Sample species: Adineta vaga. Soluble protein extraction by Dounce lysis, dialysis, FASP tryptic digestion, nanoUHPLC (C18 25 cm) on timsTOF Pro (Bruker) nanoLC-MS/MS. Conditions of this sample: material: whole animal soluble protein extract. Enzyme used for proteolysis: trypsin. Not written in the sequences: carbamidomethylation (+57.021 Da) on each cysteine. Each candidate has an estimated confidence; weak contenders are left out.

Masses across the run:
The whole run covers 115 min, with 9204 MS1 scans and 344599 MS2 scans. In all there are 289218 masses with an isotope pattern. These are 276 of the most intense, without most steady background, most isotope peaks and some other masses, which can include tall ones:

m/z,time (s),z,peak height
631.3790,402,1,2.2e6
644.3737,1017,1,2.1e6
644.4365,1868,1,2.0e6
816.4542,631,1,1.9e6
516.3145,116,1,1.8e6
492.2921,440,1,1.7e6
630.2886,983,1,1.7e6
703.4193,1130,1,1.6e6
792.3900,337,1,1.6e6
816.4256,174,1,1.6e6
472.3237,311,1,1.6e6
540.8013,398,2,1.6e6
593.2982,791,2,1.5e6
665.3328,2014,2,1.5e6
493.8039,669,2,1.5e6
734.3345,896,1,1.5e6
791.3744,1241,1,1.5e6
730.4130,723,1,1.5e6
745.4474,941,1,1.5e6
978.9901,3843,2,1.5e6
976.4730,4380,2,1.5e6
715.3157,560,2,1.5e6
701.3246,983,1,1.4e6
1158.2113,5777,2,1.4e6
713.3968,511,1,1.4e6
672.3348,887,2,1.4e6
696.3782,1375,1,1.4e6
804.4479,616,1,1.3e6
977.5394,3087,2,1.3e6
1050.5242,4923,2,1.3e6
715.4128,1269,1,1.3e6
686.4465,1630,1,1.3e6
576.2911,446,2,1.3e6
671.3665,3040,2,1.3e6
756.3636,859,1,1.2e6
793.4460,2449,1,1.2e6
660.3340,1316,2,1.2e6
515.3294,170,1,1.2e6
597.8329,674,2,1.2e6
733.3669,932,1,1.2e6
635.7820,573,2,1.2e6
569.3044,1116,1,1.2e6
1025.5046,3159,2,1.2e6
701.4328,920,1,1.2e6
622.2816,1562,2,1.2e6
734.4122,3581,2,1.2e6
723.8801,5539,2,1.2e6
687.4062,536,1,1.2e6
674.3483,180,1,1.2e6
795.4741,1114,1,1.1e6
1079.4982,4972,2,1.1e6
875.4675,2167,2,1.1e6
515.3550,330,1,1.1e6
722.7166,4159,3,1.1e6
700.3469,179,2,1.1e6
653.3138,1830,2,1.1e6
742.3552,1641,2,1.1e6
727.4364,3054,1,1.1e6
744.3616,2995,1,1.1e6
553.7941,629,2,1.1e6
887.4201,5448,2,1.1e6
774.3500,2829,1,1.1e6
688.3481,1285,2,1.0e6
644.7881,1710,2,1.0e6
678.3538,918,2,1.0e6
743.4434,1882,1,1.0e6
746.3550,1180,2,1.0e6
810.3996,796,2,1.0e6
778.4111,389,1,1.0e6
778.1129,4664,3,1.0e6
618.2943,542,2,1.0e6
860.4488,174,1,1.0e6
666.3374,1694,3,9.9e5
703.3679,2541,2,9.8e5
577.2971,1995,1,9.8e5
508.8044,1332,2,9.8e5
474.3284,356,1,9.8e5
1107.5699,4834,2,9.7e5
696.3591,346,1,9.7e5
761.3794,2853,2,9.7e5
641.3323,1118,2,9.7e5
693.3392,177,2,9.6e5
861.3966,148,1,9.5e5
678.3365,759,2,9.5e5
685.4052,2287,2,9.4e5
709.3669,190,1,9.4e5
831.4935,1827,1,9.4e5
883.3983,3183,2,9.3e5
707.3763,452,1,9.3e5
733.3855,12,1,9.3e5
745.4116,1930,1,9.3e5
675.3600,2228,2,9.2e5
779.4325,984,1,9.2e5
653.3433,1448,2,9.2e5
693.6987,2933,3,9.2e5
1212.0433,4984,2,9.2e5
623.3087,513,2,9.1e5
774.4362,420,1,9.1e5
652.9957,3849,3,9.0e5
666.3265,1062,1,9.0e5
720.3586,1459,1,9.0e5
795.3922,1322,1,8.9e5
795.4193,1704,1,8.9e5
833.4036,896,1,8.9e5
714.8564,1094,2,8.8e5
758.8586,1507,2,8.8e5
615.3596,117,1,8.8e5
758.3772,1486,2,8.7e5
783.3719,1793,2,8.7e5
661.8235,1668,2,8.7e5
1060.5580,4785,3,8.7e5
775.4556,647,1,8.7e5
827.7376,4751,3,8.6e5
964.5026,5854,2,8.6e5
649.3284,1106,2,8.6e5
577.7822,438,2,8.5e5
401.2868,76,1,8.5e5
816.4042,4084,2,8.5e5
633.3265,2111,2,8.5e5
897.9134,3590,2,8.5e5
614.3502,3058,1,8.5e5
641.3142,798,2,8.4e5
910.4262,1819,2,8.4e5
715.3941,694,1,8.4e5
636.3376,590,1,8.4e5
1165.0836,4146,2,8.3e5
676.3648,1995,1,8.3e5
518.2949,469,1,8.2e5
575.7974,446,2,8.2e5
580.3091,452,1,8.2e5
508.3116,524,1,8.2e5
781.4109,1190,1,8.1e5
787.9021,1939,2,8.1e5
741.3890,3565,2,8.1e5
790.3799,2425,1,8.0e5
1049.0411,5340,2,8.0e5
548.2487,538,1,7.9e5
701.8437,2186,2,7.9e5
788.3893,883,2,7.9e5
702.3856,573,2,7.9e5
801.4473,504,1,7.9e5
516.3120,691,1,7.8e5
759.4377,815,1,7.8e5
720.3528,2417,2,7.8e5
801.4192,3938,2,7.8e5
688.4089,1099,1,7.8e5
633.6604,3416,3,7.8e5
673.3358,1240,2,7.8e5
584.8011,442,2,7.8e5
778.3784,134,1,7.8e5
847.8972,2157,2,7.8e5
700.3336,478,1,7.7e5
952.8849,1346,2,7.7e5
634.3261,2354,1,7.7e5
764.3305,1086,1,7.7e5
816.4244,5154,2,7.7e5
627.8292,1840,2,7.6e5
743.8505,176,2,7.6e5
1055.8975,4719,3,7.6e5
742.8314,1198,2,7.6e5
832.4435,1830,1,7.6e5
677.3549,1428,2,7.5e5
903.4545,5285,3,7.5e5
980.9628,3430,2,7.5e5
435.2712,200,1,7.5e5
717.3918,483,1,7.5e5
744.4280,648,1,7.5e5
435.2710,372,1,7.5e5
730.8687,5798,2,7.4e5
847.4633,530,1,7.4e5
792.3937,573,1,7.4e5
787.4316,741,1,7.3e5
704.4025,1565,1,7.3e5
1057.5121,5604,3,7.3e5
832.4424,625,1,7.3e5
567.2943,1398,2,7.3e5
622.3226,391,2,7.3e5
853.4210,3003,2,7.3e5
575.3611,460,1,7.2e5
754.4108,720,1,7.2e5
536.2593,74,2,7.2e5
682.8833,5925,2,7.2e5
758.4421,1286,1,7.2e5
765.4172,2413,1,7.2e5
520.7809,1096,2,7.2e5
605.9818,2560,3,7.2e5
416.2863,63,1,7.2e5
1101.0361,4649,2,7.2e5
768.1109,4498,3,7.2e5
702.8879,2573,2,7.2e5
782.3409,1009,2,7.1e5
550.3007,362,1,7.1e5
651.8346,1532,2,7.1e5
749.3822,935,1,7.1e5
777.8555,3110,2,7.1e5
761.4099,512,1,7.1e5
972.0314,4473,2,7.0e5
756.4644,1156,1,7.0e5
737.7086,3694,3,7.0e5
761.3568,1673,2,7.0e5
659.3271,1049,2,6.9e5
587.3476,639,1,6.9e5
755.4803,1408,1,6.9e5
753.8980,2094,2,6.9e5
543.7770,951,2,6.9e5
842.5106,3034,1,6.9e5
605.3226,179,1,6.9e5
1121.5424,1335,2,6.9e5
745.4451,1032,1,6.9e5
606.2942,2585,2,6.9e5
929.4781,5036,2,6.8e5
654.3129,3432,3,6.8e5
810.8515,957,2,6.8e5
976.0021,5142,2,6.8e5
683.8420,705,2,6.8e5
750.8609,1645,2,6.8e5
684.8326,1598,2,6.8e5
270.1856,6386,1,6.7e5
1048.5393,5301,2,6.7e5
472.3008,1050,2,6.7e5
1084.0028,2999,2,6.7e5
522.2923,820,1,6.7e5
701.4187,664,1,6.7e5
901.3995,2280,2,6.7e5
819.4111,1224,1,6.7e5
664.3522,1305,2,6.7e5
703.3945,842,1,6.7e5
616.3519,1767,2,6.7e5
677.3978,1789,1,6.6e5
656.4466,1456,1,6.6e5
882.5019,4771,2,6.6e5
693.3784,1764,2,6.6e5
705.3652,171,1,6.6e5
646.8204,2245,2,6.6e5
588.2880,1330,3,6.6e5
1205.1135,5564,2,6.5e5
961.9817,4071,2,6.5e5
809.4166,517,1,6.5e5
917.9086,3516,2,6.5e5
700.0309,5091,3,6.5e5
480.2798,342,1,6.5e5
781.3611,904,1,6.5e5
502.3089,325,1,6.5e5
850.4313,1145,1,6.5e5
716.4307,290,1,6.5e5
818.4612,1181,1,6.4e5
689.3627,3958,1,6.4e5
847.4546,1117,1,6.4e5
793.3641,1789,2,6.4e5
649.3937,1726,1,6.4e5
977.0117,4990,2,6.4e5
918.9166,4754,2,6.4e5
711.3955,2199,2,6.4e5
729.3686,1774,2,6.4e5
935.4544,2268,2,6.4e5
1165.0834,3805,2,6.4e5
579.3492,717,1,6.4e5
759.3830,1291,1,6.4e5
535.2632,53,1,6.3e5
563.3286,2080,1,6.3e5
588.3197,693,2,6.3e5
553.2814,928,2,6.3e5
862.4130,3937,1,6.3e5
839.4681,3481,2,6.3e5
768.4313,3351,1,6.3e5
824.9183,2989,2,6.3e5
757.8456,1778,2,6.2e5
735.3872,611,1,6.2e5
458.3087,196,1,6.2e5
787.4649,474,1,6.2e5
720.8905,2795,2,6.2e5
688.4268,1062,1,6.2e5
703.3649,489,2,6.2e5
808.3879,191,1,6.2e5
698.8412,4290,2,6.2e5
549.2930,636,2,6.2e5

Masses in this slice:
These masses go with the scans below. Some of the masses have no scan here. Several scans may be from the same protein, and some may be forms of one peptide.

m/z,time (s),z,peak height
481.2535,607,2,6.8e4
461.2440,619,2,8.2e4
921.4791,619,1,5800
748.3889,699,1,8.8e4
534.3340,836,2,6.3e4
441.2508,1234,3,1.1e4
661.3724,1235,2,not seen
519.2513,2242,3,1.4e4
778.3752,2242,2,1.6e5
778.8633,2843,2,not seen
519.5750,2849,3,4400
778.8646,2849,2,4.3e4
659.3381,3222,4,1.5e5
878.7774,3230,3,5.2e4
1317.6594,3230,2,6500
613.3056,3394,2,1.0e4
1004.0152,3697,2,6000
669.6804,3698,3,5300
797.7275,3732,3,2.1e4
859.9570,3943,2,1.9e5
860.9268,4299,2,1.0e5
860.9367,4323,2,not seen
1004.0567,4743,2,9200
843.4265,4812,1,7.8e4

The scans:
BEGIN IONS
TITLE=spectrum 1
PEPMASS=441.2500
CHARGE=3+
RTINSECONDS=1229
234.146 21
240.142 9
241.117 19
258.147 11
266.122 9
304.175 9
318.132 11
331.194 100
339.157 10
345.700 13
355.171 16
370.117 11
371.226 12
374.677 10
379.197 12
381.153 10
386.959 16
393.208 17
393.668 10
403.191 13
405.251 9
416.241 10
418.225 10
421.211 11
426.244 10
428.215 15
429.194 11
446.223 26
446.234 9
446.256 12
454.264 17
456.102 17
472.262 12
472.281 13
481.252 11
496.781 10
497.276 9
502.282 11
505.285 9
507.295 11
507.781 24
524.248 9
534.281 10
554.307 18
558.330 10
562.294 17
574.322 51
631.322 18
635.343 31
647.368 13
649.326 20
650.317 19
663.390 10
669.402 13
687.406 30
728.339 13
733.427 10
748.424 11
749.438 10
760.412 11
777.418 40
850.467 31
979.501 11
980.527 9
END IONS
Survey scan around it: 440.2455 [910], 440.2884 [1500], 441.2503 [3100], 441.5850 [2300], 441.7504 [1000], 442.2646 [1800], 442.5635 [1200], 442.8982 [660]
Assignment: TLKEYLKDPSK
Chance of being right: 99%
From: 60S acidic ribosomal protein P0 (XAT740_LOCUS59513, A0A816GJJ1, Adineta ricciae)
Identified fragments:
y_2 234.146
y_3 331.194
y_4 446.223
y_5 574.322
y_6 687.406
y_7 850.467
y_8 979.501
y_9(2+) 554.307
b_4 472.281
b_5 635.343
b_6 748.424
y_4-H2O 428.215
y_4-NH3 429.194
y_6-H2O 669.402
y_8-H2O(2+) 481.252
b_4-H2O 454.264
KE internal 258.147
YLK internal 405.251
KEY internal 421.211

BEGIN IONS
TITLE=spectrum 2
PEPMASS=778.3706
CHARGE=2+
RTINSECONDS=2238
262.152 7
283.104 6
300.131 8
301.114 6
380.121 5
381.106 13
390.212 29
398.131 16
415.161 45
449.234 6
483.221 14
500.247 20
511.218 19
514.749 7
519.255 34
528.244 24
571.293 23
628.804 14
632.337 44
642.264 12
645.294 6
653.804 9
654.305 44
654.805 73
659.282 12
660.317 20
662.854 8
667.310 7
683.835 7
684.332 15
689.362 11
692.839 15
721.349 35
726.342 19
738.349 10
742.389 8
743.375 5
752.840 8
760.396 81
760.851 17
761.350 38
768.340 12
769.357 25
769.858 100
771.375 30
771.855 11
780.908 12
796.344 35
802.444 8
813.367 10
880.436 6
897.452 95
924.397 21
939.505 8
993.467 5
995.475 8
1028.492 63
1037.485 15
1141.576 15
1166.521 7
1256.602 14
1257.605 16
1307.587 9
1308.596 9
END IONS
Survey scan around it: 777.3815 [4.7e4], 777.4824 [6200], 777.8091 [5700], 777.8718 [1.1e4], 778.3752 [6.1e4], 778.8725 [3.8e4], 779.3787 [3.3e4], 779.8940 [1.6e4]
Assignment: NGQDIMHQIEQSR
Chance of being right: 99%
From: enoyl-CoA hydratase (XAT740_LOCUS15572, A0A814K5Z9, Adineta ricciae)
Identified fragments:
y_2 262.152
y_3 390.212
y_4 519.255
y_5 632.337
y_6 760.396
y_7 897.452
y_7(2+) 449.234
y_8 1028.492
y_8(2+) 514.749
y_9 1141.576
y_9(2+) 571.293
y_10 1256.602
y_10(2+) 628.804
y_11(2+) 692.839
y_12(2+) 721.349
b_3 300.131
b_4 415.161
b_5 528.244
b_6 659.282
b_7 796.344
b_8 924.397
b_9 1037.485
b_10 1166.521
y_6-H2O 742.389
y_6-NH3 743.375
y_7-NH3 880.436
y_11-H2O(2+) 683.835
y_11-NH3(2+) 684.332
b_3-NH3 283.104
b_4-NH3 398.131
b_5-NH3 511.218
b_6-NH3 642.264
a_5 500.247
parent-H2O(2+) 769.357
parent-NH3(2+) 769.858
GQD internal 301.114
y_10+i 1257.605

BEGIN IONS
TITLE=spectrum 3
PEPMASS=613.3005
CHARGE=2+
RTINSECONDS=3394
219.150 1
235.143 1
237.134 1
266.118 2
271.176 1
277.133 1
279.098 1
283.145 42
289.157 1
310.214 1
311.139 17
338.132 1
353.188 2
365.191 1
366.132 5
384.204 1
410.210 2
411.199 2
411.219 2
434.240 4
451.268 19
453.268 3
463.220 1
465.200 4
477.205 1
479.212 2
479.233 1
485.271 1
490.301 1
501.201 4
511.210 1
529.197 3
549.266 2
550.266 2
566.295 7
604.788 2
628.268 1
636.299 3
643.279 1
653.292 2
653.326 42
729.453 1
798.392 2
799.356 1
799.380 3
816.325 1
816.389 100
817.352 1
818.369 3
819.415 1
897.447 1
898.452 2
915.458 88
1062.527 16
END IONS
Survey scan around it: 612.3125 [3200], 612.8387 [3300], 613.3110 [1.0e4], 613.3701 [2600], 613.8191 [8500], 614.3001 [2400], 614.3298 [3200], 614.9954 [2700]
Assignment: YFVYSDYIR
Chance of being right: 99%
From: GDP-fucose protein O-fucosyltransferase 1 (EDS130_LOCUS3379, A0A813UYZ9, Adineta ricciae)
Identified fragments:
y_3 451.268
y_4 566.295
y_5 653.326
y_6 816.389
y_7 915.458
y_8 1062.527
b_2 311.139
b_3 410.210
y_2-NH3 271.176
y_3-NH3 434.240
y_4-NH3 549.266
y_5-NH3 636.299
y_6-NH3 799.356
y_7-H2O 897.447
a_2 283.145
parent-NH3(2+) 604.788
DY internal 279.098
YSD internal 366.132
VYSD internal 465.200
SDYI internal 479.212
YSDY internal 529.197

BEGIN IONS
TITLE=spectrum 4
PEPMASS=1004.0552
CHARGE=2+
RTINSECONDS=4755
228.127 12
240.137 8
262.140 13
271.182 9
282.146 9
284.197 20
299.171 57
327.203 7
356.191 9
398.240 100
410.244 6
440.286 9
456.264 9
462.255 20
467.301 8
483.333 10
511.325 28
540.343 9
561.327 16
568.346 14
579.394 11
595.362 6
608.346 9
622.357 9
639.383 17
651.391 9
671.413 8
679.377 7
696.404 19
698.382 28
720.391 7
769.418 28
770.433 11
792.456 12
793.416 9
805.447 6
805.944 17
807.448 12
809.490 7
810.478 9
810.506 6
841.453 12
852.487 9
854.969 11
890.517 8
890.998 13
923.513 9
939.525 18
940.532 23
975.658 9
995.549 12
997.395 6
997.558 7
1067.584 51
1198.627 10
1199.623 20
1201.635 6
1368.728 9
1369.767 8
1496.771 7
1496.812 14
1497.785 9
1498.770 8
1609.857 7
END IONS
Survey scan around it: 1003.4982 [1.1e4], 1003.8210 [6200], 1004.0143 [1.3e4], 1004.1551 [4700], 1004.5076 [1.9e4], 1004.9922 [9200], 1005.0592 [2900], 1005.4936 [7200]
Assignment: NIAVIGAGLMGAGIAHVSIDK
Chance of being right: 99%
From: a variant or close relative of enoyl-CoA hydratase (XAT740_LOCUS15572, A0A814K5Z9, Adineta ricciae)
Identified fragments:
y_2 262.140
y_4 462.255
y_5 561.327
y_6 698.382
y_7 769.418
y_9 939.525
y_11 1067.584
y_12 1198.627
y_14 1368.728
y_15(2+) 720.391
y_17 1609.857
y_17(2+) 805.447
y_18(2+) 854.969
b_3 299.171
b_4 398.240
b_5 511.325
b_6 568.346
b_7 639.383
b_8 696.404
b_9 809.490
b_10 940.532
b_11 997.558
b_3-NH3 282.146
b_7-NH3 622.357
b_8-NH3 679.377
b_9-NH3 792.456
b_10-NH3 923.513
parent-NH3(2+) 995.549
IAV internal 284.197

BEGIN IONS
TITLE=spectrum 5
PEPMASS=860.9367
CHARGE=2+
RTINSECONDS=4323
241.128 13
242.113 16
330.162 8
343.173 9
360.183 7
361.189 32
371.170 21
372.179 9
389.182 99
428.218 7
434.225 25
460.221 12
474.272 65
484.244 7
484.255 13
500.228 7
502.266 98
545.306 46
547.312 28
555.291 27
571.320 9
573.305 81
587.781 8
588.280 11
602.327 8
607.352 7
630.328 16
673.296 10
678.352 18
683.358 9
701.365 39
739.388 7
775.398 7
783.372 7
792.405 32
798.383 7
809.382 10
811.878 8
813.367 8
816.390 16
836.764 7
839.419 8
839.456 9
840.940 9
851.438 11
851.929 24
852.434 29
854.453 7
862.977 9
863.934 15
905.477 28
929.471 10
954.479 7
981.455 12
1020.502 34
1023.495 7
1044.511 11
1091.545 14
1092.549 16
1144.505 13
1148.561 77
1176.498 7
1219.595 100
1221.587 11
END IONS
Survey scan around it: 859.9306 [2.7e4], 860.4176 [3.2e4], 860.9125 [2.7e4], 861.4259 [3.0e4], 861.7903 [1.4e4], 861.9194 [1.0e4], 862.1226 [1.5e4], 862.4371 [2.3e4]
Assignment: PGSFIAGADINMLESAK
Chance of being right: 99%
From: enoyl-CoA hydratase (XAT740_LOCUS15572, A0A814K5Z9, Adineta ricciae)
Identified fragments:
y_4 434.225
y_5 547.312
y_6 678.352
y_7 792.405
y_8 905.477
y_9 1020.502
y_10 1091.545
y_11 1148.561
y_12 1219.595
b_3 242.113
b_4 389.182
b_5 502.266
b_6 573.305
b_7 630.328
b_8 701.365
b_9 816.390
b_10 929.471
b_4-H2O 371.170
b_5-H2O 484.255
b_6-H2O 555.291
b_8-H2O 683.358
b_9-H2O 798.383
a_4 361.189
a_5 474.272
a_6 545.306
a_7 602.327
parent-H2O(2+) 851.929
parent-H2O(2+)+i 852.434
y_10+i 1092.549

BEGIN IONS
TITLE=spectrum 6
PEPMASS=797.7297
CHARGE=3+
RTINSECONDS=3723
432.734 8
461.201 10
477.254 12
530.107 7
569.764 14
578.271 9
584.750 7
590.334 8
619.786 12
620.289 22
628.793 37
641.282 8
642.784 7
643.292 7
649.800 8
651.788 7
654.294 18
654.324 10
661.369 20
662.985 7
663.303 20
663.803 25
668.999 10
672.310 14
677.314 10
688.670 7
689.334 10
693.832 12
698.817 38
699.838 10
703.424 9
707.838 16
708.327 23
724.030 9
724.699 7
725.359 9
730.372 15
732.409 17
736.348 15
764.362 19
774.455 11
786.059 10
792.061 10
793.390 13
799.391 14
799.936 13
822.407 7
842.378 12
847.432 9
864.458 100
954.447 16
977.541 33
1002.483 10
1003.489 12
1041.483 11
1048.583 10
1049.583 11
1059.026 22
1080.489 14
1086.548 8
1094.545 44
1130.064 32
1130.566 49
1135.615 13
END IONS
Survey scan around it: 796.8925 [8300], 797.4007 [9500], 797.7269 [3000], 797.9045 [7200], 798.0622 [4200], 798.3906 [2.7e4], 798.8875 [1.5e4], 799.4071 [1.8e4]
Assignment: IPEHCVFASNTSALPIHEIAAN
Chance of being right: 99%
From: a variant or close relative of enoyl-CoA hydratase (XAT740_LOCUS15572, A0A814K5Z9, Adineta ricciae)
Identified fragments:
y_6 654.324
y_8 864.458
y_8(2+) 432.734
y_9 977.541
y_10 1048.583
y_11 1135.615
b_4 477.254
b_6 736.348
b_8 954.447
b_9 1041.483
b_10(2+) 578.271
b_11(2+) 628.793
b_12(2+) 672.310
b_13(2+) 707.838
b_14(2+) 764.362
b_18(2+) 1002.483
b_19(2+) 1059.026
b_20(2+) 1094.545
b_21(2+) 1130.064
y_8-NH3 847.432
y_21-H2O(2+) 1130.566
b_11-H2O(2+) 619.786
b_11-NH3(2+) 620.289
b_12-H2O(2+) 663.303
b_12-NH3(2+) 663.803
b_13-H2O(2+) 698.817
parent-NH3(3+) 792.061
PIHEI internal 590.334
PIHEIA internal 661.369
y_10+i 1049.583

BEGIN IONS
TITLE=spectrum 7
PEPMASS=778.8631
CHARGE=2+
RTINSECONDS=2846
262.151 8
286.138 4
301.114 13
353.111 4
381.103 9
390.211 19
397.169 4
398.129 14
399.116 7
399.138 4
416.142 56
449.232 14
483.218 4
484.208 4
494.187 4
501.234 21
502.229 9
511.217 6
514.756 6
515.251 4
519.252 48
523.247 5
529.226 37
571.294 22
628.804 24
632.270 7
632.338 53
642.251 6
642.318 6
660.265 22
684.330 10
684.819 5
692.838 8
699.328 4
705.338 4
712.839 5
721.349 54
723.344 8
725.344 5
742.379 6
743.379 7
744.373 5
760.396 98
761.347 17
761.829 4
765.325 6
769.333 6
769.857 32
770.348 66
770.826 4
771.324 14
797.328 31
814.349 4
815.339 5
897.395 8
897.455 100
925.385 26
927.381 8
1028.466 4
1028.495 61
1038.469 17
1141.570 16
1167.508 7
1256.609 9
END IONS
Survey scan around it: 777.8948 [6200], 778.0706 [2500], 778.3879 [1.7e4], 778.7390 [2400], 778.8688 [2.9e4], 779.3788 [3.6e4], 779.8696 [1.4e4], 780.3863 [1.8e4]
Compared with scan 2, the neutral mass is about 0.99 Da heavier. The peaks in common include that scan's y_8, y_8(2+), y_9, y_9(2+), y_10, y_10(2+), y_11(2+) and y_12(2+). Shifted by that mass: scan 2's b_3 to 301.114, b_4 to 416.142, b_5 to 529.226, b_6 to 660.265, b_7 to 797.328.
Assignment: N[Deamidated]GQDIMHQIEQSR
Chance of being right: 99%
From: enoyl-CoA hydratase (XAT740_LOCUS15572, A0A814K5Z9, Adineta ricciae)
Identified fragments:
y_2 262.151
y_3 390.211
y_4 519.252
y_5 632.338
y_6 760.396
y_7 897.455
y_7(2+) 449.232
y_8 1028.495
y_8(2+) 514.756
y_9 1141.570
y_9(2+) 571.294
y_10 1256.609
y_10(2+) 628.804
y_11(2+) 692.838
y_12(2+) 721.349
b_3 301.114
b_4 416.142
b_5 529.226
b_6 660.265
b_7 797.328
b_8 925.385
b_9 1038.469
b_10 1167.508
y_4-NH3 502.229
y_6-H2O 742.379
y_6-NH3 743.379
y_11-NH3(2+) 684.330
y_12-NH3(2+) 712.839
b_4-H2O 398.129
b_4-NH3 399.116
b_5-H2O 511.217
b_6-H2O 642.251
a_5 501.234
a_6 632.270
a_7 769.333
a_8 897.395
parent-H2O(2+) 769.857
parent-NH3(2+) 770.348

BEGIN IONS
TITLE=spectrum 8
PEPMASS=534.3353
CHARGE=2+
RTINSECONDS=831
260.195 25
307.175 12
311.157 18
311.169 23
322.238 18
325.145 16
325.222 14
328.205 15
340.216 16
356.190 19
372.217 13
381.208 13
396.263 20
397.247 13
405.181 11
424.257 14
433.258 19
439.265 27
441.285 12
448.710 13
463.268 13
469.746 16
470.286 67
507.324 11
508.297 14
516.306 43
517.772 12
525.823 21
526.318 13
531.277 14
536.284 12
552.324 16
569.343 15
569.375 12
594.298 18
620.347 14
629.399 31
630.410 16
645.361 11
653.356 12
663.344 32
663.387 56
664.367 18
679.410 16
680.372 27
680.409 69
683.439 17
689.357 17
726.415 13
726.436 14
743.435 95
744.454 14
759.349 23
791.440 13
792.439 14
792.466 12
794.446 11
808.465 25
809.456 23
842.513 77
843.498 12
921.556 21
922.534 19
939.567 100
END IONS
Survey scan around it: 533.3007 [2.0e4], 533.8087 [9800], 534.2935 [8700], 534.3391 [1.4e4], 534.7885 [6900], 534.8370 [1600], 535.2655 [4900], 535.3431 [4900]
Assignment: KPVNLQQLK
Chance of being right: 99%
From: enoyl-CoA hydratase (XAT740_LOCUS15572, A0A814K5Z9, Adineta ricciae)
Identified fragments:
y_2 260.195
y_4 516.306
y_5 629.399
y_6 743.435
y_6(2+) 372.217
y_7 842.513
y_8 939.567
y_8(2+) 470.286
b_3 325.222
b_4 439.265
b_6 680.409
b_7 808.465
b_8 921.556
y_6-NH3 726.415
y_8-NH3 922.534
b_6-NH3 663.387
b_7-NH3 791.440
parent-NH3(2+) 525.823
PVN internal 311.169
NLQ internal 356.190
PVNL internal 424.257
PVNLQQ internal 680.372

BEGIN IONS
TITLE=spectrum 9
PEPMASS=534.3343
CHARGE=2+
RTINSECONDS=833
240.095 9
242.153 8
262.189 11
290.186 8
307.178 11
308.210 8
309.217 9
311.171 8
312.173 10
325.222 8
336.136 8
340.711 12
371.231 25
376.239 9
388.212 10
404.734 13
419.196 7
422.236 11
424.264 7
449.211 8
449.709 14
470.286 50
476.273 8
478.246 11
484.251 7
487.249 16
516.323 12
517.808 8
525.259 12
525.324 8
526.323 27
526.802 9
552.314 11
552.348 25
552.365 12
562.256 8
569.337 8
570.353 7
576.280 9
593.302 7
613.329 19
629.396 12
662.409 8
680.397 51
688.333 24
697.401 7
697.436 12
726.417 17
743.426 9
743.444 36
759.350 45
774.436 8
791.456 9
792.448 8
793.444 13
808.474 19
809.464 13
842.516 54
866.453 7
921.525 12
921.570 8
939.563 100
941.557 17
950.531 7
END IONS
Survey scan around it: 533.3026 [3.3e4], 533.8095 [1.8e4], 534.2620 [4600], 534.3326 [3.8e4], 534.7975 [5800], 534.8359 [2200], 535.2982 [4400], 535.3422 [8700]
Same precursor as scan 8 and at about the same time. Shared peaks include that scan's b_6, b_7, b_8, y_5, y_6, y_7, y_8 and y_8(2+).
Assignment: KPVNLQQLK
Chance of being right: 99%
From: enoyl-CoA hydratase (XAT740_LOCUS15572, A0A814K5Z9, Adineta ricciae)
Identified fragments:
y_4 516.323
y_5 629.396
y_6 743.444
y_7 842.516
y_8 939.563
y_8(2+) 470.286
b_3 325.222
b_5 552.348
b_6 680.397
b_6(2+) 340.711
b_7 808.474
b_7(2+) 404.734
b_8 921.570
y_3-NH3 371.231
y_6-NH3 726.417
b_4-NH3 422.236
b_6-H2O 662.409
b_7-NH3 791.456
parent-H2O(2+) 525.324
LQ internal 242.153
PVN internal 311.171
NLQQ internal 484.251
PVNLQ internal 552.314

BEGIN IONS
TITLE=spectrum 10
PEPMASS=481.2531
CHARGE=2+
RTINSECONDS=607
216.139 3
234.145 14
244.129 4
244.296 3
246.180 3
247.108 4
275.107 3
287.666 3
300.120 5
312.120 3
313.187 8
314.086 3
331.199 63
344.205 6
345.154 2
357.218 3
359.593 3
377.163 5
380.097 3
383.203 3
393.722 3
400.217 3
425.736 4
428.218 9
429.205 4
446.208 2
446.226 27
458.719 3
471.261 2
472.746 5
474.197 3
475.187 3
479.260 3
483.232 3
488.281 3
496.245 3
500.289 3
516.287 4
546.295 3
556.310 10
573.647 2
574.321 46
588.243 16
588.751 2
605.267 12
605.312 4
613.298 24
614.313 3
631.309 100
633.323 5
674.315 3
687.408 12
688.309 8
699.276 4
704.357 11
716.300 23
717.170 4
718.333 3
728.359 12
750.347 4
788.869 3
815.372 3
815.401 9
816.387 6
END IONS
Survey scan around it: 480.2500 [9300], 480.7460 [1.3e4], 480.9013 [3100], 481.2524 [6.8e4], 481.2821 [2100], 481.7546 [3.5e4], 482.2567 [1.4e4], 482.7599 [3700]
Against scan 1, this peptide measures about 360.24 Da lighter. The peaks in common include that scan's y_2, y_3, y_4, y_5 and y_6. Moved by the same mass: scan 1's b_5 to 275.107 (b_2 here).
Assignment: [Glu->pyro-Glu]-EYLKDPSK
Chance of being right: 90%
From: 60S acidic ribosomal protein P0 (XAT740_LOCUS59513, A0A816GJJ1, Adineta ricciae)
Identified fragments:
y_2 234.145
y_3 331.199
y_4 446.226
y_5 574.321
y_5(2+) 287.666
y_6 687.408
y_6(2+) 344.205
y_7(2+) 425.736
b_2 275.107
b_4 516.287
b_5 631.309
b_6 728.359
b_7 815.401
y_3-H2O 313.187
y_4-H2O 428.218
y_4-NH3 429.205
y_5-H2O 556.310
b_5-H2O 613.298
a_2 247.108
parent-NH3(2+) 472.746
KD internal 244.129
DPS internal 300.120

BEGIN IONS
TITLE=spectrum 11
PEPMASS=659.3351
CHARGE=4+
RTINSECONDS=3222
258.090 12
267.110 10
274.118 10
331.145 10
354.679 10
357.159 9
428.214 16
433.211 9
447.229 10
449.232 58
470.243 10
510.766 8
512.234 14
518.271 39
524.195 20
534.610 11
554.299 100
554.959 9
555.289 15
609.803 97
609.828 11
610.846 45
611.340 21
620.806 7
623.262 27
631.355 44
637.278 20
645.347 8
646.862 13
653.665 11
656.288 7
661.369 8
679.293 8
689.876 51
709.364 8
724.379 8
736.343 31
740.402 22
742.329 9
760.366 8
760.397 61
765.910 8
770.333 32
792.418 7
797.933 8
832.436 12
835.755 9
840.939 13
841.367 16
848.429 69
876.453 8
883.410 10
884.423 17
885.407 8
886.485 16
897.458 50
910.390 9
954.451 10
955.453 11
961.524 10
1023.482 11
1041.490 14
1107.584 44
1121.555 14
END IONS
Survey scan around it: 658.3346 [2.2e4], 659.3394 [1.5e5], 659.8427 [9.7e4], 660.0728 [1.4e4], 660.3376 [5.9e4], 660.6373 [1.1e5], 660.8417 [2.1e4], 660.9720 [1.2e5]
Assignment: IPEHCVFASNTSALPIHEIAANS[Formyl]K
Chance of being right: 40%
Next best: something else, 60%
From: a variant or close relative of enoyl-CoA hydratase (XAT740_LOCUS15572, A0A814K5Z9, Adineta ricciae), if the peptide is right
Identified fragments:
y_4 447.229
y_5 518.271
y_6 631.355
y_7 760.397
y_8 897.458
y_8(2+) 449.232
y_10 1107.584
y_10(2+) 554.299
y_11(2+) 610.846
y_13(2+) 689.876
y_14(2+) 740.402
y_16(2+) 840.939
y_17(2+) 876.453
b_5 637.278
b_6 736.343
b_7 883.410
b_8 954.451
b_9 1041.490
y_16-NH3(2+) 832.436
b_7-H2O(2+) 433.211
b_9-H2O 1023.482
b_9-H2O(2+) 512.234
b_21-NH3(2+) 1121.555
EH internal 267.110
PEHC internal 524.195
PEHCV internal 623.262
PIHEIA internal 661.369
PEHCVF internal 770.333
b_8+i 955.453

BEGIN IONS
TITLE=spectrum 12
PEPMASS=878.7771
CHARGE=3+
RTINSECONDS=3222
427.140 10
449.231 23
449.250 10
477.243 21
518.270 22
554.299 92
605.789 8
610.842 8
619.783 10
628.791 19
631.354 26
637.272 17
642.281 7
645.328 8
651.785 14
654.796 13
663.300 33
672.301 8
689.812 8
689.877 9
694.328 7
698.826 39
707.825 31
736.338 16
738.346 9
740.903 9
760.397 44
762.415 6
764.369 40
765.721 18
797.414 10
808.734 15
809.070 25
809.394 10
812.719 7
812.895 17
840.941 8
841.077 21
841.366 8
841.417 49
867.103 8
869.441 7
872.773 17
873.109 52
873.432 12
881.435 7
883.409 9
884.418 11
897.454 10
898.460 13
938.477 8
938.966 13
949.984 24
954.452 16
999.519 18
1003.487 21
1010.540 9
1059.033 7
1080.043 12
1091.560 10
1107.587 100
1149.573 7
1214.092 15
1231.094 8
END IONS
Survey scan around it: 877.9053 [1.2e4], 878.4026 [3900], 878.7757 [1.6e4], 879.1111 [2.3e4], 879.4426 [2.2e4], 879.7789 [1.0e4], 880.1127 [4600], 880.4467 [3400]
Compared with scan 6, this peptide measures about 243.14 Da heavier. Recurring here: scan 6's b_4, b_6, b_8, b_11(2+), b_12(2+), b_13(2+), b_14(2+) and b_19(2+). Shifted by that mass, divided by the ion's charge: scan 6's y_6 to 897.454 (y_8 here), y_8 to 1107.587 (y_10 here), y_8(2+) to 554.299 (y_10(2+) here).
Assignment: IPEHCVFASNTSALPIHEIAANS[Formyl]K
Chance of being right: 85%
Next best: something else, 15%
From: a variant or close relative of enoyl-CoA hydratase (XAT740_LOCUS15572, A0A814K5Z9, Adineta ricciae)
Identified fragments:
y_7 760.397
y_8 897.454
y_8(2+) 449.231
y_9 1010.540
y_10 1107.587
y_10(2+) 554.299
y_11(2+) 610.842
y_13(2+) 689.877
y_15(2+) 797.414
y_16(2+) 840.941
y_18(2+) 949.984
y_19(2+) 999.519
y_23(3+) 841.077
b_4 477.243
b_5 637.272
b_6 736.338
b_7 883.409
b_8 954.452
b_11(2+) 628.791
b_12(2+) 672.301
b_13(2+) 707.825
b_14(2+) 764.369
b_15(2+) 812.895
b_16(2+) 869.441
b_19(2+) 1059.033
b_11-H2O(2+) 619.783
b_12-H2O(2+) 663.300
b_13-H2O(2+) 698.826
a_4 449.250
parent-H2O(3+) 872.773
parent-NH3(3+) 873.109
EHC internal 427.140
y_23(3+)+i 841.417

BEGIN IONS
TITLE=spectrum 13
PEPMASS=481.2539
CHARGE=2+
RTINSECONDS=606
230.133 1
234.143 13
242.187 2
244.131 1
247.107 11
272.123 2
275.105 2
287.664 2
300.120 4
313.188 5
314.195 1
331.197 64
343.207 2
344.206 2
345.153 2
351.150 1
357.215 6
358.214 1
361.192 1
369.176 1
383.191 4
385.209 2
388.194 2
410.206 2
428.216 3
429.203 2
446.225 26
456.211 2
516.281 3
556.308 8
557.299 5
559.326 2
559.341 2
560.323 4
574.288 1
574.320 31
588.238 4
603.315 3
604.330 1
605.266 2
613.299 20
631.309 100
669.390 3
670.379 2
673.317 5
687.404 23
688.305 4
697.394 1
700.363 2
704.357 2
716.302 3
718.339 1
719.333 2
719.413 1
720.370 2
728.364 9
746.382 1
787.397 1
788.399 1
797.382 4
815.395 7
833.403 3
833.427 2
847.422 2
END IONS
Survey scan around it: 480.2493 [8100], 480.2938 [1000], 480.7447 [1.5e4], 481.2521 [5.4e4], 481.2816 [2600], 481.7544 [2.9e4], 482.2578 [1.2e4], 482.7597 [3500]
The same precursor as scan 10 and at about the same time. Recurring here: scan 10's b_7, y_2, y_3, y_4, y_5, y_5(2+), y_6 and y_6(2+).
Assignment: [Glu->pyro-Glu]-EYLKDPSK
Chance of being right: 75%
Next best: something else, 25%
From: 60S acidic ribosomal protein P0 (XAT740_LOCUS59513, A0A816GJJ1, Adineta ricciae), if the peptide is right
Identified fragments:
y_2 234.143
y_3 331.197
y_4 446.225
y_5 574.320
y_5(2+) 287.664
y_6 687.404
y_6(2+) 344.206
b_2 275.105
b_4 516.281
b_5 631.309
b_6 728.364
b_7 815.395
y_3-H2O 313.188
y_4-H2O 428.216
y_4-NH3 429.203
y_5-H2O 556.308
y_5-NH3 557.299
y_6-H2O 669.390
y_6-NH3 670.379
b_5-H2O 613.299
b_7-H2O 797.382
a_2 247.107
a_5 603.315
a_6 700.363
a_7 787.397
LK internal 242.187
KD internal 244.131
DPS internal 300.120
LKD internal 357.215

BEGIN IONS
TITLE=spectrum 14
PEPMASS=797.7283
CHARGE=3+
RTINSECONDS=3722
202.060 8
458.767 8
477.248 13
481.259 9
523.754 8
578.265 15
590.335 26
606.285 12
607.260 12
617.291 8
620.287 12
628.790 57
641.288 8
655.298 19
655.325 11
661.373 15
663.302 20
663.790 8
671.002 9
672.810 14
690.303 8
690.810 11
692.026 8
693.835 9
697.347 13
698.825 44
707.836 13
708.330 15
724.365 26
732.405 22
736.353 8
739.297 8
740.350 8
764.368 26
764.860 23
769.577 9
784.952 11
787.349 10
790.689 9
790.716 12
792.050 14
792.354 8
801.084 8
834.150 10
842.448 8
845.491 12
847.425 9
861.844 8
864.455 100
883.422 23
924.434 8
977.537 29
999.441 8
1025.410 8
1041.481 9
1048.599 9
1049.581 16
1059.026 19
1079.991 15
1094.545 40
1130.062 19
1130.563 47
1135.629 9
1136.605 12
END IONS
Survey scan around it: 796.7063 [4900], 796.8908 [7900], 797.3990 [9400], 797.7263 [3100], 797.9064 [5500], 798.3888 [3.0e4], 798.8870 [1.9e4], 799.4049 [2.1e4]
Same precursor as scan 6 and at about the same time. The peaks in common include that scan's b_14(2+), b_19(2+), b_20(2+), b_21(2+), y_8, y_9, y_10 and y_11.
Assignment: IPEHCVFASNTSALPIHEIAAN
Chance of being right: 99%
From: a variant or close relative of enoyl-CoA hydratase (XAT740_LOCUS15572, A0A814K5Z9, Adineta ricciae)
Identified fragments:
y_8 864.455
y_9 977.537
y_10 1048.599
y_11 1135.629
b_4 477.248
b_6 736.353
b_7 883.422
b_9 1041.481
b_10(2+) 578.265
b_11(2+) 628.790
b_13(2+) 707.836
b_14(2+) 764.368
b_19(2+) 1059.026
b_20(2+) 1094.545
b_21(2+) 1130.062
y_8-NH3 847.425
y_21-H2O(2+) 1130.563
b_11-NH3(2+) 620.287
b_12-H2O(2+) 663.302
b_12-NH3(2+) 663.790
b_13-H2O(2+) 698.825
parent-NH3(3+) 792.050

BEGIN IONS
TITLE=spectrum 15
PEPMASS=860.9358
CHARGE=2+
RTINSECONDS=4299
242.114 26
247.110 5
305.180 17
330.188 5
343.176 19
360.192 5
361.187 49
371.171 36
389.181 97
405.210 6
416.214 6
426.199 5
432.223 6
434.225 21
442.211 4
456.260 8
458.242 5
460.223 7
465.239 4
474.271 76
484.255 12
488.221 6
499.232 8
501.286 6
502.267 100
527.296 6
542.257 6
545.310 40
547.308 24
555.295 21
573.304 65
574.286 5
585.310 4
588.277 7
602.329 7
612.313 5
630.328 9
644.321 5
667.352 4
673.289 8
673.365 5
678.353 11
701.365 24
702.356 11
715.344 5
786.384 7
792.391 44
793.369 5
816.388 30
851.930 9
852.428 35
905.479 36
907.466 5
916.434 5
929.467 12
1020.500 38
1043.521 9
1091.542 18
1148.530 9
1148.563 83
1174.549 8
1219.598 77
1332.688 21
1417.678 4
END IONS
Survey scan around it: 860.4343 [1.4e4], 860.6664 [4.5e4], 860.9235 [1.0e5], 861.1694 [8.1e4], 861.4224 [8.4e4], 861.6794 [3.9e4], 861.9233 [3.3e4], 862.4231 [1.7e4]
Same precursor as scan 5 and at about the same time. Shared peaks include that scan's y_5, y_6, y_7, y_8, y_9, y_10, y_11 and y_12.
Assignment: PGSFIAGADINMLESAK
Chance of being right: 99%
From: enoyl-CoA hydratase (XAT740_LOCUS15572, A0A814K5Z9, Adineta ricciae)
Identified fragments:
y_3 305.180
y_4 434.225
y_5 547.308
y_6 678.353
y_7 792.391
y_8 905.479
y_9 1020.500
y_10 1091.542
y_11 1148.563
y_12 1219.598
y_13 1332.688
b_3 242.114
b_4 389.181
b_5 502.267
b_6 573.304
b_7 630.328
b_8 701.365
b_9 816.388
b_10 929.467
b_11 1043.521
b_12 1174.549
y_4-H2O 416.214
b_4-H2O 371.171
b_5-H2O 484.255
b_6-H2O 555.295
b_7-H2O 612.313
a_4 361.187
a_5 474.271
a_6 545.310
a_7 602.329
a_8 673.365
parent-H2O(2+) 851.930
parent-NH3(2+) 852.428
NMLE internal 488.221

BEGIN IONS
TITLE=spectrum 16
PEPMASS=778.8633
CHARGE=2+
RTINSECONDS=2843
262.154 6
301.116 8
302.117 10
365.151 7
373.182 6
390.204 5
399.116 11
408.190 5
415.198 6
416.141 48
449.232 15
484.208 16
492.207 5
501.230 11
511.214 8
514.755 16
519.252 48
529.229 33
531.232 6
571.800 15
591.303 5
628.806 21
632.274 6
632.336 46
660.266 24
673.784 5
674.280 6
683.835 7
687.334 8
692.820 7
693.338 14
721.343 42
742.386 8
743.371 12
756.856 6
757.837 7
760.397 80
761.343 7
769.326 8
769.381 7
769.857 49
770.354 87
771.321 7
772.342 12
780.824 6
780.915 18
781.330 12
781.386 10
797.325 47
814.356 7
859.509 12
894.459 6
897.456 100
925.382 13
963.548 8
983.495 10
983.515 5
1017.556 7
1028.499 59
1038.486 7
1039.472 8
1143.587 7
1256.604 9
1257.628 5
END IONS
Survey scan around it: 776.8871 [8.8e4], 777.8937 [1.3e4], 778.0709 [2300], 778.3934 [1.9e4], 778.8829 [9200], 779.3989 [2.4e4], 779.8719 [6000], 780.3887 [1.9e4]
The same precursor as scan 7 and at about the same time. Shared peaks include that scan's y_6, y_7, y_7(2+), y_8, y_8(2+), y_10, y_10(2+) and y_12(2+).
Assignment: N[Deamidated]GQDIMHQIEQSR
Chance of being right: 98%
From: enoyl-CoA hydratase (XAT740_LOCUS15572, A0A814K5Z9, Adineta ricciae)
Identified fragments:
y_2 262.154
y_3 390.204
y_4 519.252
y_5 632.336
y_6 760.397
y_7 897.456
y_7(2+) 449.232
y_8 1028.499
y_8(2+) 514.755
y_10 1256.604
y_10(2+) 628.806
y_12(2+) 721.343
b_3 301.116
b_4 416.141
b_5 529.229
b_6 660.266
b_7 797.325
b_8 925.382
y_3-NH3 373.182
y_6-H2O 742.386
y_6-NH3 743.371
y_11-H2O(2+) 683.835
b_4-NH3 399.116
b_5-H2O 511.214
a_5 501.230
a_6 632.274
a_7 769.326
parent-H2O(2+) 769.857
parent-NH3(2+) 770.354

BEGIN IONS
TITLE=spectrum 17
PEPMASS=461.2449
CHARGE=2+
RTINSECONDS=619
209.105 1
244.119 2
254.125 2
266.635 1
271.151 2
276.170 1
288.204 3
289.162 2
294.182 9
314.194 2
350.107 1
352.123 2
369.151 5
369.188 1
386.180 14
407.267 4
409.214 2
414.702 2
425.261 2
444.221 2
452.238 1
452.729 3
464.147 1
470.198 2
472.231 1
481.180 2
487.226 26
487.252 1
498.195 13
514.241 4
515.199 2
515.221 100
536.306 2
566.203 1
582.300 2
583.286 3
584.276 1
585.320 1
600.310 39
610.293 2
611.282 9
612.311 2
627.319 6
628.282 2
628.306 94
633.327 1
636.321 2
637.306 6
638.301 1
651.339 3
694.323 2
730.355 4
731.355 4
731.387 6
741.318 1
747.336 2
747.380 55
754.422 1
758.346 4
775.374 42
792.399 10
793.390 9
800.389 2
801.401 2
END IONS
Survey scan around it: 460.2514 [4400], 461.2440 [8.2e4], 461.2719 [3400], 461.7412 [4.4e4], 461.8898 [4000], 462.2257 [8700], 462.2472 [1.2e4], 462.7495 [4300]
Assignment: NRDELFK
Chance of being right: 99%
From: enoyl-CoA hydratase (XAT740_LOCUS15572, A0A814K5Z9, Adineta ricciae)
Identified fragments:
y_2 294.182
y_3 407.267
y_4 536.306
y_5 651.339
b_2 271.151
b_3 386.180
b_4 515.221
b_5 628.306
b_6 775.374
y_2-H2O 276.170
y_5-H2O 633.327
b_2-NH3 254.125
b_3-NH3 369.151
b_4-NH3 498.195
b_5-H2O 610.293
b_5-NH3 611.282
b_6-NH3 758.346
a_4 487.226
a_5 600.310
a_6 747.380
parent-H2O(2+) 452.238
parent-NH3(2+) 452.729

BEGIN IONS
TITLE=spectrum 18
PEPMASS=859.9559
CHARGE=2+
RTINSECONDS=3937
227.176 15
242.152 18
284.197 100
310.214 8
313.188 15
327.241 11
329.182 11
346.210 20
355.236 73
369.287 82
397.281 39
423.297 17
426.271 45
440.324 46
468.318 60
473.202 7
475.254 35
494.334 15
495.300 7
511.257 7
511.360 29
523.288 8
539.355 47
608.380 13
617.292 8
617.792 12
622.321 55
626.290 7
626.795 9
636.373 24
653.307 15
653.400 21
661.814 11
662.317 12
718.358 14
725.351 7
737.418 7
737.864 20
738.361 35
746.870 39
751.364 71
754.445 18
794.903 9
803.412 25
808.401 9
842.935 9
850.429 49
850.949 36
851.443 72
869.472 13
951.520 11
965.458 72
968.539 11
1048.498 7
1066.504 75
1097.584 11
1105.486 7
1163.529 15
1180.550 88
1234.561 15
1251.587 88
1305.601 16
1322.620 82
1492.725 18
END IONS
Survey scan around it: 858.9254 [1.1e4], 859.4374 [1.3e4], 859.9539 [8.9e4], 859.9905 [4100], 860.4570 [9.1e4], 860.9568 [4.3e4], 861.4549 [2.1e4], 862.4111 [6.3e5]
Assignment: no confident match

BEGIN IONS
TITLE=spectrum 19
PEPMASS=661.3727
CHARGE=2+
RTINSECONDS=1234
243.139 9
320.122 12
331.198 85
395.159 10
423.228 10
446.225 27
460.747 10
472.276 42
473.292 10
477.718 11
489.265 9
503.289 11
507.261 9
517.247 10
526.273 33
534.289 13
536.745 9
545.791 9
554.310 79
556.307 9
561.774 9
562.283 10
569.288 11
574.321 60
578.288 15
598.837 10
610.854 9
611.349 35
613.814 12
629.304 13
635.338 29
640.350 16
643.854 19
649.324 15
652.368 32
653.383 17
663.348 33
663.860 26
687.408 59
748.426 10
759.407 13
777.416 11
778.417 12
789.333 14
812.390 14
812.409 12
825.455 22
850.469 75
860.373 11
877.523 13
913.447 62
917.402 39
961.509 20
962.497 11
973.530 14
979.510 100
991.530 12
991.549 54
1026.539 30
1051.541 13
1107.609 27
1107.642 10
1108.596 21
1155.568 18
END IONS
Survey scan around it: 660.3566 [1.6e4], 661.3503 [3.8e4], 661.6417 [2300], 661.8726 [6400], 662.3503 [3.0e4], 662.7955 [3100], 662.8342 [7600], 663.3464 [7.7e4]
The same neutral mass as scan 1, at another charge and at about the same time. The peaks in common include scan 1's b_6, y_3, y_4, y_5, y_6, y_7, y_8 and y_9(2+).
Assignment: TLKEYLKDPSK
Chance of being right: 99%
From: 60S acidic ribosomal protein P0 (XAT740_LOCUS59513, A0A816GJJ1, Adineta ricciae)
Identified fragments:
y_3 331.198
y_4 446.225
y_5 574.321
y_6 687.408
y_7 850.469
y_8 979.510
y_9 1107.609
y_9(2+) 554.310
y_10(2+) 610.854
b_4 472.276
b_5 635.338
b_6 748.426
b_8 991.549
y_5-H2O 556.307
y_8-H2O 961.509
y_9-NH3(2+) 545.791
b_8-H2O 973.530
parent-H2O(2+) 652.368

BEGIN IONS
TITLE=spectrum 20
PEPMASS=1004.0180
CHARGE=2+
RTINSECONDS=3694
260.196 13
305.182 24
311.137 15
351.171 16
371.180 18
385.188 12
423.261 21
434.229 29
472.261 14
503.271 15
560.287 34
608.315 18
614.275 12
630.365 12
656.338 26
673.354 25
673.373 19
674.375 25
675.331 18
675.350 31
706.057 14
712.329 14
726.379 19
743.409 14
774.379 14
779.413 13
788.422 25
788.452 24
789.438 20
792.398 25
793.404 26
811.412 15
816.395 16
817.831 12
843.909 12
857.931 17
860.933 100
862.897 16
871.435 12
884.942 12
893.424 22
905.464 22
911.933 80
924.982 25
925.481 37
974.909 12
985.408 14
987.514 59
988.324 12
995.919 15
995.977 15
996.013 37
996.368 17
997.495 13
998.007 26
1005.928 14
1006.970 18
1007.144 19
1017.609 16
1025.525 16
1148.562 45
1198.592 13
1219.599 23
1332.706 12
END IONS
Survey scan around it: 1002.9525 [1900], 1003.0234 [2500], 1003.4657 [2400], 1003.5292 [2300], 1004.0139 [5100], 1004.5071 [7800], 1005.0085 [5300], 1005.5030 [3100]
Relative to scan 5, this peptide measures about 286.16 Da heavier. Shared peaks include scan 5's y_4, y_7, y_8, y_11 and y_12. Shifted by that mass: that scan's b_4 to 675.350 (b_7 here), b_5 to 788.422 (b_8 here), b_8 to 987.514 (b_11 here).
Assignment: SAKPGSFIAGADINMLESAK
Chance of being right: 99%
From: enoyl-CoA hydratase (XAT740_LOCUS15572, A0A814K5Z9, Adineta ricciae)
Identified fragments:
y_3 305.182
y_4 434.229
y_7 792.398
y_8 905.464
y_11 1148.562
y_12 1219.599
y_13 1332.706
y_17(2+) 860.933
y_18(2+) 924.982
b_7 675.350
b_8 788.422
b_11 987.514
b_13(2+) 608.315
y_7-H2O 774.379
b_13-NH3 1198.592
b_14-H2O(2+) 656.338
INML internal 472.261
y_18(2+)+i 925.481

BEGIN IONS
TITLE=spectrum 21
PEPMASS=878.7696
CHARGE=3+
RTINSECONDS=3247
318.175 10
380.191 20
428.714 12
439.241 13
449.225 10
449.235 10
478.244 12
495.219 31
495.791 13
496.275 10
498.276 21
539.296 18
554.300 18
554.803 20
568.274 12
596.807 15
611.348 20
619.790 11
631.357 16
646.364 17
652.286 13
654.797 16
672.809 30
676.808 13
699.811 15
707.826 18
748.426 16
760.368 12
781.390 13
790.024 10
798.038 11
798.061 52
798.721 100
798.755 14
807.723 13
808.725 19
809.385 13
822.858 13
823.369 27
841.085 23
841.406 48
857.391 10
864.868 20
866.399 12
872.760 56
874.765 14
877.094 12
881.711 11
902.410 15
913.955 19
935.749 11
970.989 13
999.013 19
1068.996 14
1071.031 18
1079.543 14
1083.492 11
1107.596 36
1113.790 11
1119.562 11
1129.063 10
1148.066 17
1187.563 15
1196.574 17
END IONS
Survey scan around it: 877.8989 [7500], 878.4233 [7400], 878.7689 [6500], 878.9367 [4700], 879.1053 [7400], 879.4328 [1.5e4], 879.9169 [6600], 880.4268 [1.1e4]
Assignment: IPEHCVFASNTSALPIHEIAANSK[Formyl]
Chance of being right: 20%
Next best: IPEHCVFASNTSALPIHEIAANS[Formyl]K, 15%; something else, 65%
These differ only in where the modification sits.
From: a variant or close relative of enoyl-CoA hydratase (XAT740_LOCUS15572, A0A814K5Z9, Adineta ricciae), if the peptide is right
Identified fragments under the best match:
y_7 760.368
y_8(2+) 449.225
y_10 1107.596
y_10(2+) 554.300
y_12(2+) 646.364
y_20(2+) 1079.543
y_21(2+) 1148.066
y_22(3+) 808.725
y_23(3+) 841.085
b_13(2+) 707.826
y_20-NH3(2+) 1071.031
b_11-H2O(2+) 619.790
parent-H2O(3+) 872.760
y_10(2+)+i 554.803

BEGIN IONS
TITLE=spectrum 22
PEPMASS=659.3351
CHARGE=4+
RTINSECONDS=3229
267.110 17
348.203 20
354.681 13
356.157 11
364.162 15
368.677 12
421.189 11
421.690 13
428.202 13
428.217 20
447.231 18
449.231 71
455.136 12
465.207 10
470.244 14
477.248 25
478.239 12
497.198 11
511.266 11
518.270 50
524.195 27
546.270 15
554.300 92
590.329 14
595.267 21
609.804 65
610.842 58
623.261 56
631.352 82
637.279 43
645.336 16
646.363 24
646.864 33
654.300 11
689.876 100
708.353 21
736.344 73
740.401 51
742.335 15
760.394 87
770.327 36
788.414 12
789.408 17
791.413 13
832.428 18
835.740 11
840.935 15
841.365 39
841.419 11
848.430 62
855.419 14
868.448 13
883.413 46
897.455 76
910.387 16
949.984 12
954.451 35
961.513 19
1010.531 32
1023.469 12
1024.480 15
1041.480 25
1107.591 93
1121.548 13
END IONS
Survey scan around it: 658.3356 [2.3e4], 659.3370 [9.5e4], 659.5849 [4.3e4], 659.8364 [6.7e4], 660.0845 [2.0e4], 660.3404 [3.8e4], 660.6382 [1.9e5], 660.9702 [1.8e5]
Same neutral mass as scan 12, in a different charge state and at about the same time. Recurring here: scan 12's y_8(2+), y_9, y_10, y_10(2+), y_11(2+), y_13(2+), y_16(2+) and y_18(2+).
Assignment: IPEHCVFASNTSALPIHEIAANS[Formyl]K
Chance of being right: 85%
Next best: something else, 15%
From: a variant or close relative of enoyl-CoA hydratase (XAT740_LOCUS15572, A0A814K5Z9, Adineta ricciae)
Identified fragments:
y_4 447.231
y_5 518.270
y_6 631.352
y_7 760.394
y_8 897.455
y_8(2+) 449.231
y_9 1010.531
y_10 1107.591
y_10(2+) 554.300
y_11(2+) 610.842
y_12(2+) 646.363
y_13(2+) 689.876
y_14(2+) 740.401
y_16(2+) 840.935
y_18(2+) 949.984
b_4 477.248
b_5 637.279
b_6 736.344
b_6(2+) 368.677
b_7 883.413
b_8 954.451
b_9 1041.480
y_15-H2O(2+) 788.414
y_16-NH3(2+) 832.428
b_9-H2O 1023.469
b_21-NH3(2+) 1121.548
a_6 708.353
a_7 855.419
EH internal 267.110
PIH internal 348.203
PEH internal 364.162
PEHC internal 524.195
PEHCV internal 623.261
y_12(2+)+i 646.864
b_9-H2O+i 1024.480

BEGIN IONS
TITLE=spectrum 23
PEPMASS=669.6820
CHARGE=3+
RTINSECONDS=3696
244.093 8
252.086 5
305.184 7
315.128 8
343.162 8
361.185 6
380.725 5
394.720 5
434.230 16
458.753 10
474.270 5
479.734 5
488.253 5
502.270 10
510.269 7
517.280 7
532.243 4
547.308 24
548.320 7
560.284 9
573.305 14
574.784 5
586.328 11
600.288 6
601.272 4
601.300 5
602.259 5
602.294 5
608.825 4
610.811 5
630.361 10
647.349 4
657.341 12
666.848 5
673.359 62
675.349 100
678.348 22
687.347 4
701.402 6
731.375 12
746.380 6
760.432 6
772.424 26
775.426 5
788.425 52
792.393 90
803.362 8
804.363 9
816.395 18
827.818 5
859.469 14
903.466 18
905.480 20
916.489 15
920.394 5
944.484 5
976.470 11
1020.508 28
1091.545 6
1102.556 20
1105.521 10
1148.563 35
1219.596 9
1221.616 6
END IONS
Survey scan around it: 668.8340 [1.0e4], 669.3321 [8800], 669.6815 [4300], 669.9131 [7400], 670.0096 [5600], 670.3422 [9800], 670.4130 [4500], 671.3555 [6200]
The same neutral mass as scan 20, in a different charge state and at about the same time. The peaks in common include scan 20's b_7, b_8, y_3, y_4, y_7, y_8, y_11 and y_12.
Assignment: SAKPGSFIAGADINMLESAK
Chance of being right: 99%
From: enoyl-CoA hydratase (XAT740_LOCUS15572, A0A814K5Z9, Adineta ricciae)
Identified fragments:
y_3 305.184
y_4 434.230
y_5 547.308
y_6 678.348
y_7 792.393
y_8 905.480
y_9 1020.508
y_10 1091.545
y_11 1148.563
y_11(2+) 574.784
y_12 1219.596
y_13(2+) 666.848
b_7 675.349
b_8 788.425
b_8(2+) 394.720
b_9 859.469
b_10 916.489
b_10(2+) 458.753
b_12 1102.556
y_12-H2O(2+) 601.300
y_14-H2O(2+) 731.375
b_6-H2O 510.269
b_7-H2O 657.341
a_7 647.349
a_8 760.432
GAD internal 244.093
AGAD internal 315.128
DIN internal 343.162
PGSFI internal 502.270
PGSFIA internal 573.305

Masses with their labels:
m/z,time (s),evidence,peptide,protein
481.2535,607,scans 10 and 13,[Glu->pyro-Glu]-EYLKDPSK,60S acidic ribosomal protein P0 (A0A816GJJ1)
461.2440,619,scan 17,NRDELFK,enoyl-CoA hydratase (A0A814K5Z9)
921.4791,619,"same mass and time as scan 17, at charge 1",NRDELFK,enoyl-CoA hydratase (A0A814K5Z9)
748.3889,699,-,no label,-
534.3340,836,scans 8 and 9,KPVNLQQLK,enoyl-CoA hydratase (A0A814K5Z9)
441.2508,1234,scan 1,TLKEYLKDPSK,60S acidic ribosomal protein P0 (A0A816GJJ1)
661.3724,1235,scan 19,TLKEYLKDPSK,60S acidic ribosomal protein P0 (A0A816GJJ1)
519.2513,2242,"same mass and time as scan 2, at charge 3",NGQDIMHQIEQSR,enoyl-CoA hydratase (A0A814K5Z9)
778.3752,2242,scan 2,NGQDIMHQIEQSR,enoyl-CoA hydratase (A0A814K5Z9)
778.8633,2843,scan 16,N[Deamidated]GQDIMHQIEQSR,enoyl-CoA hydratase (A0A814K5Z9)
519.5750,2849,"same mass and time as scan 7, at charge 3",N[Deamidated]GQDIMHQIEQSR,enoyl-CoA hydratase (A0A814K5Z9)
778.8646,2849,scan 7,N[Deamidated]GQDIMHQIEQSR,enoyl-CoA hydratase (A0A814K5Z9)
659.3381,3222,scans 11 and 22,IPEHCVFASNTSALPIHEIAANS[Formyl]K,a variant or close relative of enoyl-CoA hydratase (A0A814K5Z9)
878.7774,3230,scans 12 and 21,IPEHCVFASNTSALPIHEIAANS[Formyl]K,a variant or close relative of enoyl-CoA hydratase (A0A814K5Z9)
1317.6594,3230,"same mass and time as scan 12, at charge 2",IPEHCVFASNTSALPIHEIAANS[Formyl]K,a variant or close relative of enoyl-CoA hydratase (A0A814K5Z9)
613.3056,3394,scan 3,YFVYSDYIR,GDP-fucose protein O-fucosyltransferase 1 (A0A813UYZ9)
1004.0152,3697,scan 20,SAKPGSFIAGADINMLESAK,enoyl-CoA hydratase (A0A814K5Z9)
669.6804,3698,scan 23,SAKPGSFIAGADINMLESAK,enoyl-CoA hydratase (A0A814K5Z9)
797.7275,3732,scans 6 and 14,IPEHCVFASNTSALPIHEIAAN,a variant or close relative of enoyl-CoA hydratase (A0A814K5Z9)
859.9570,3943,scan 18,no label,-
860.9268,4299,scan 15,PGSFIAGADINMLESAK,enoyl-CoA hydratase (A0A814K5Z9)
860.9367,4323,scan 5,PGSFIAGADINMLESAK,enoyl-CoA hydratase (A0A814K5Z9)
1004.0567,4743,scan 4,NIAVIGAGLMGAGIAHVSIDK,a variant or close relative of enoyl-CoA hydratase (A0A814K5Z9)
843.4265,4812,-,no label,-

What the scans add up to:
- Scans 1, 10 and 19: 2 peptides of 60S acidic ribosomal protein P0 (XAT740_LOCUS59513, A0A816GJJ1, Adineta ricciae). These scans cover residues 264-274 of its 319 residues. Scan 13 may belong here too.
- Scans 2, 4, 5, 6, 7, 8, 9, 12, 14, 15, 16, 17, 20, 22 and 23: 8 peptides of enoyl-CoA hydratase (XAT740_LOCUS15572, A0A814K5Z9, Adineta ricciae) or of its close relatives. Scans 11 and 21 may belong here too.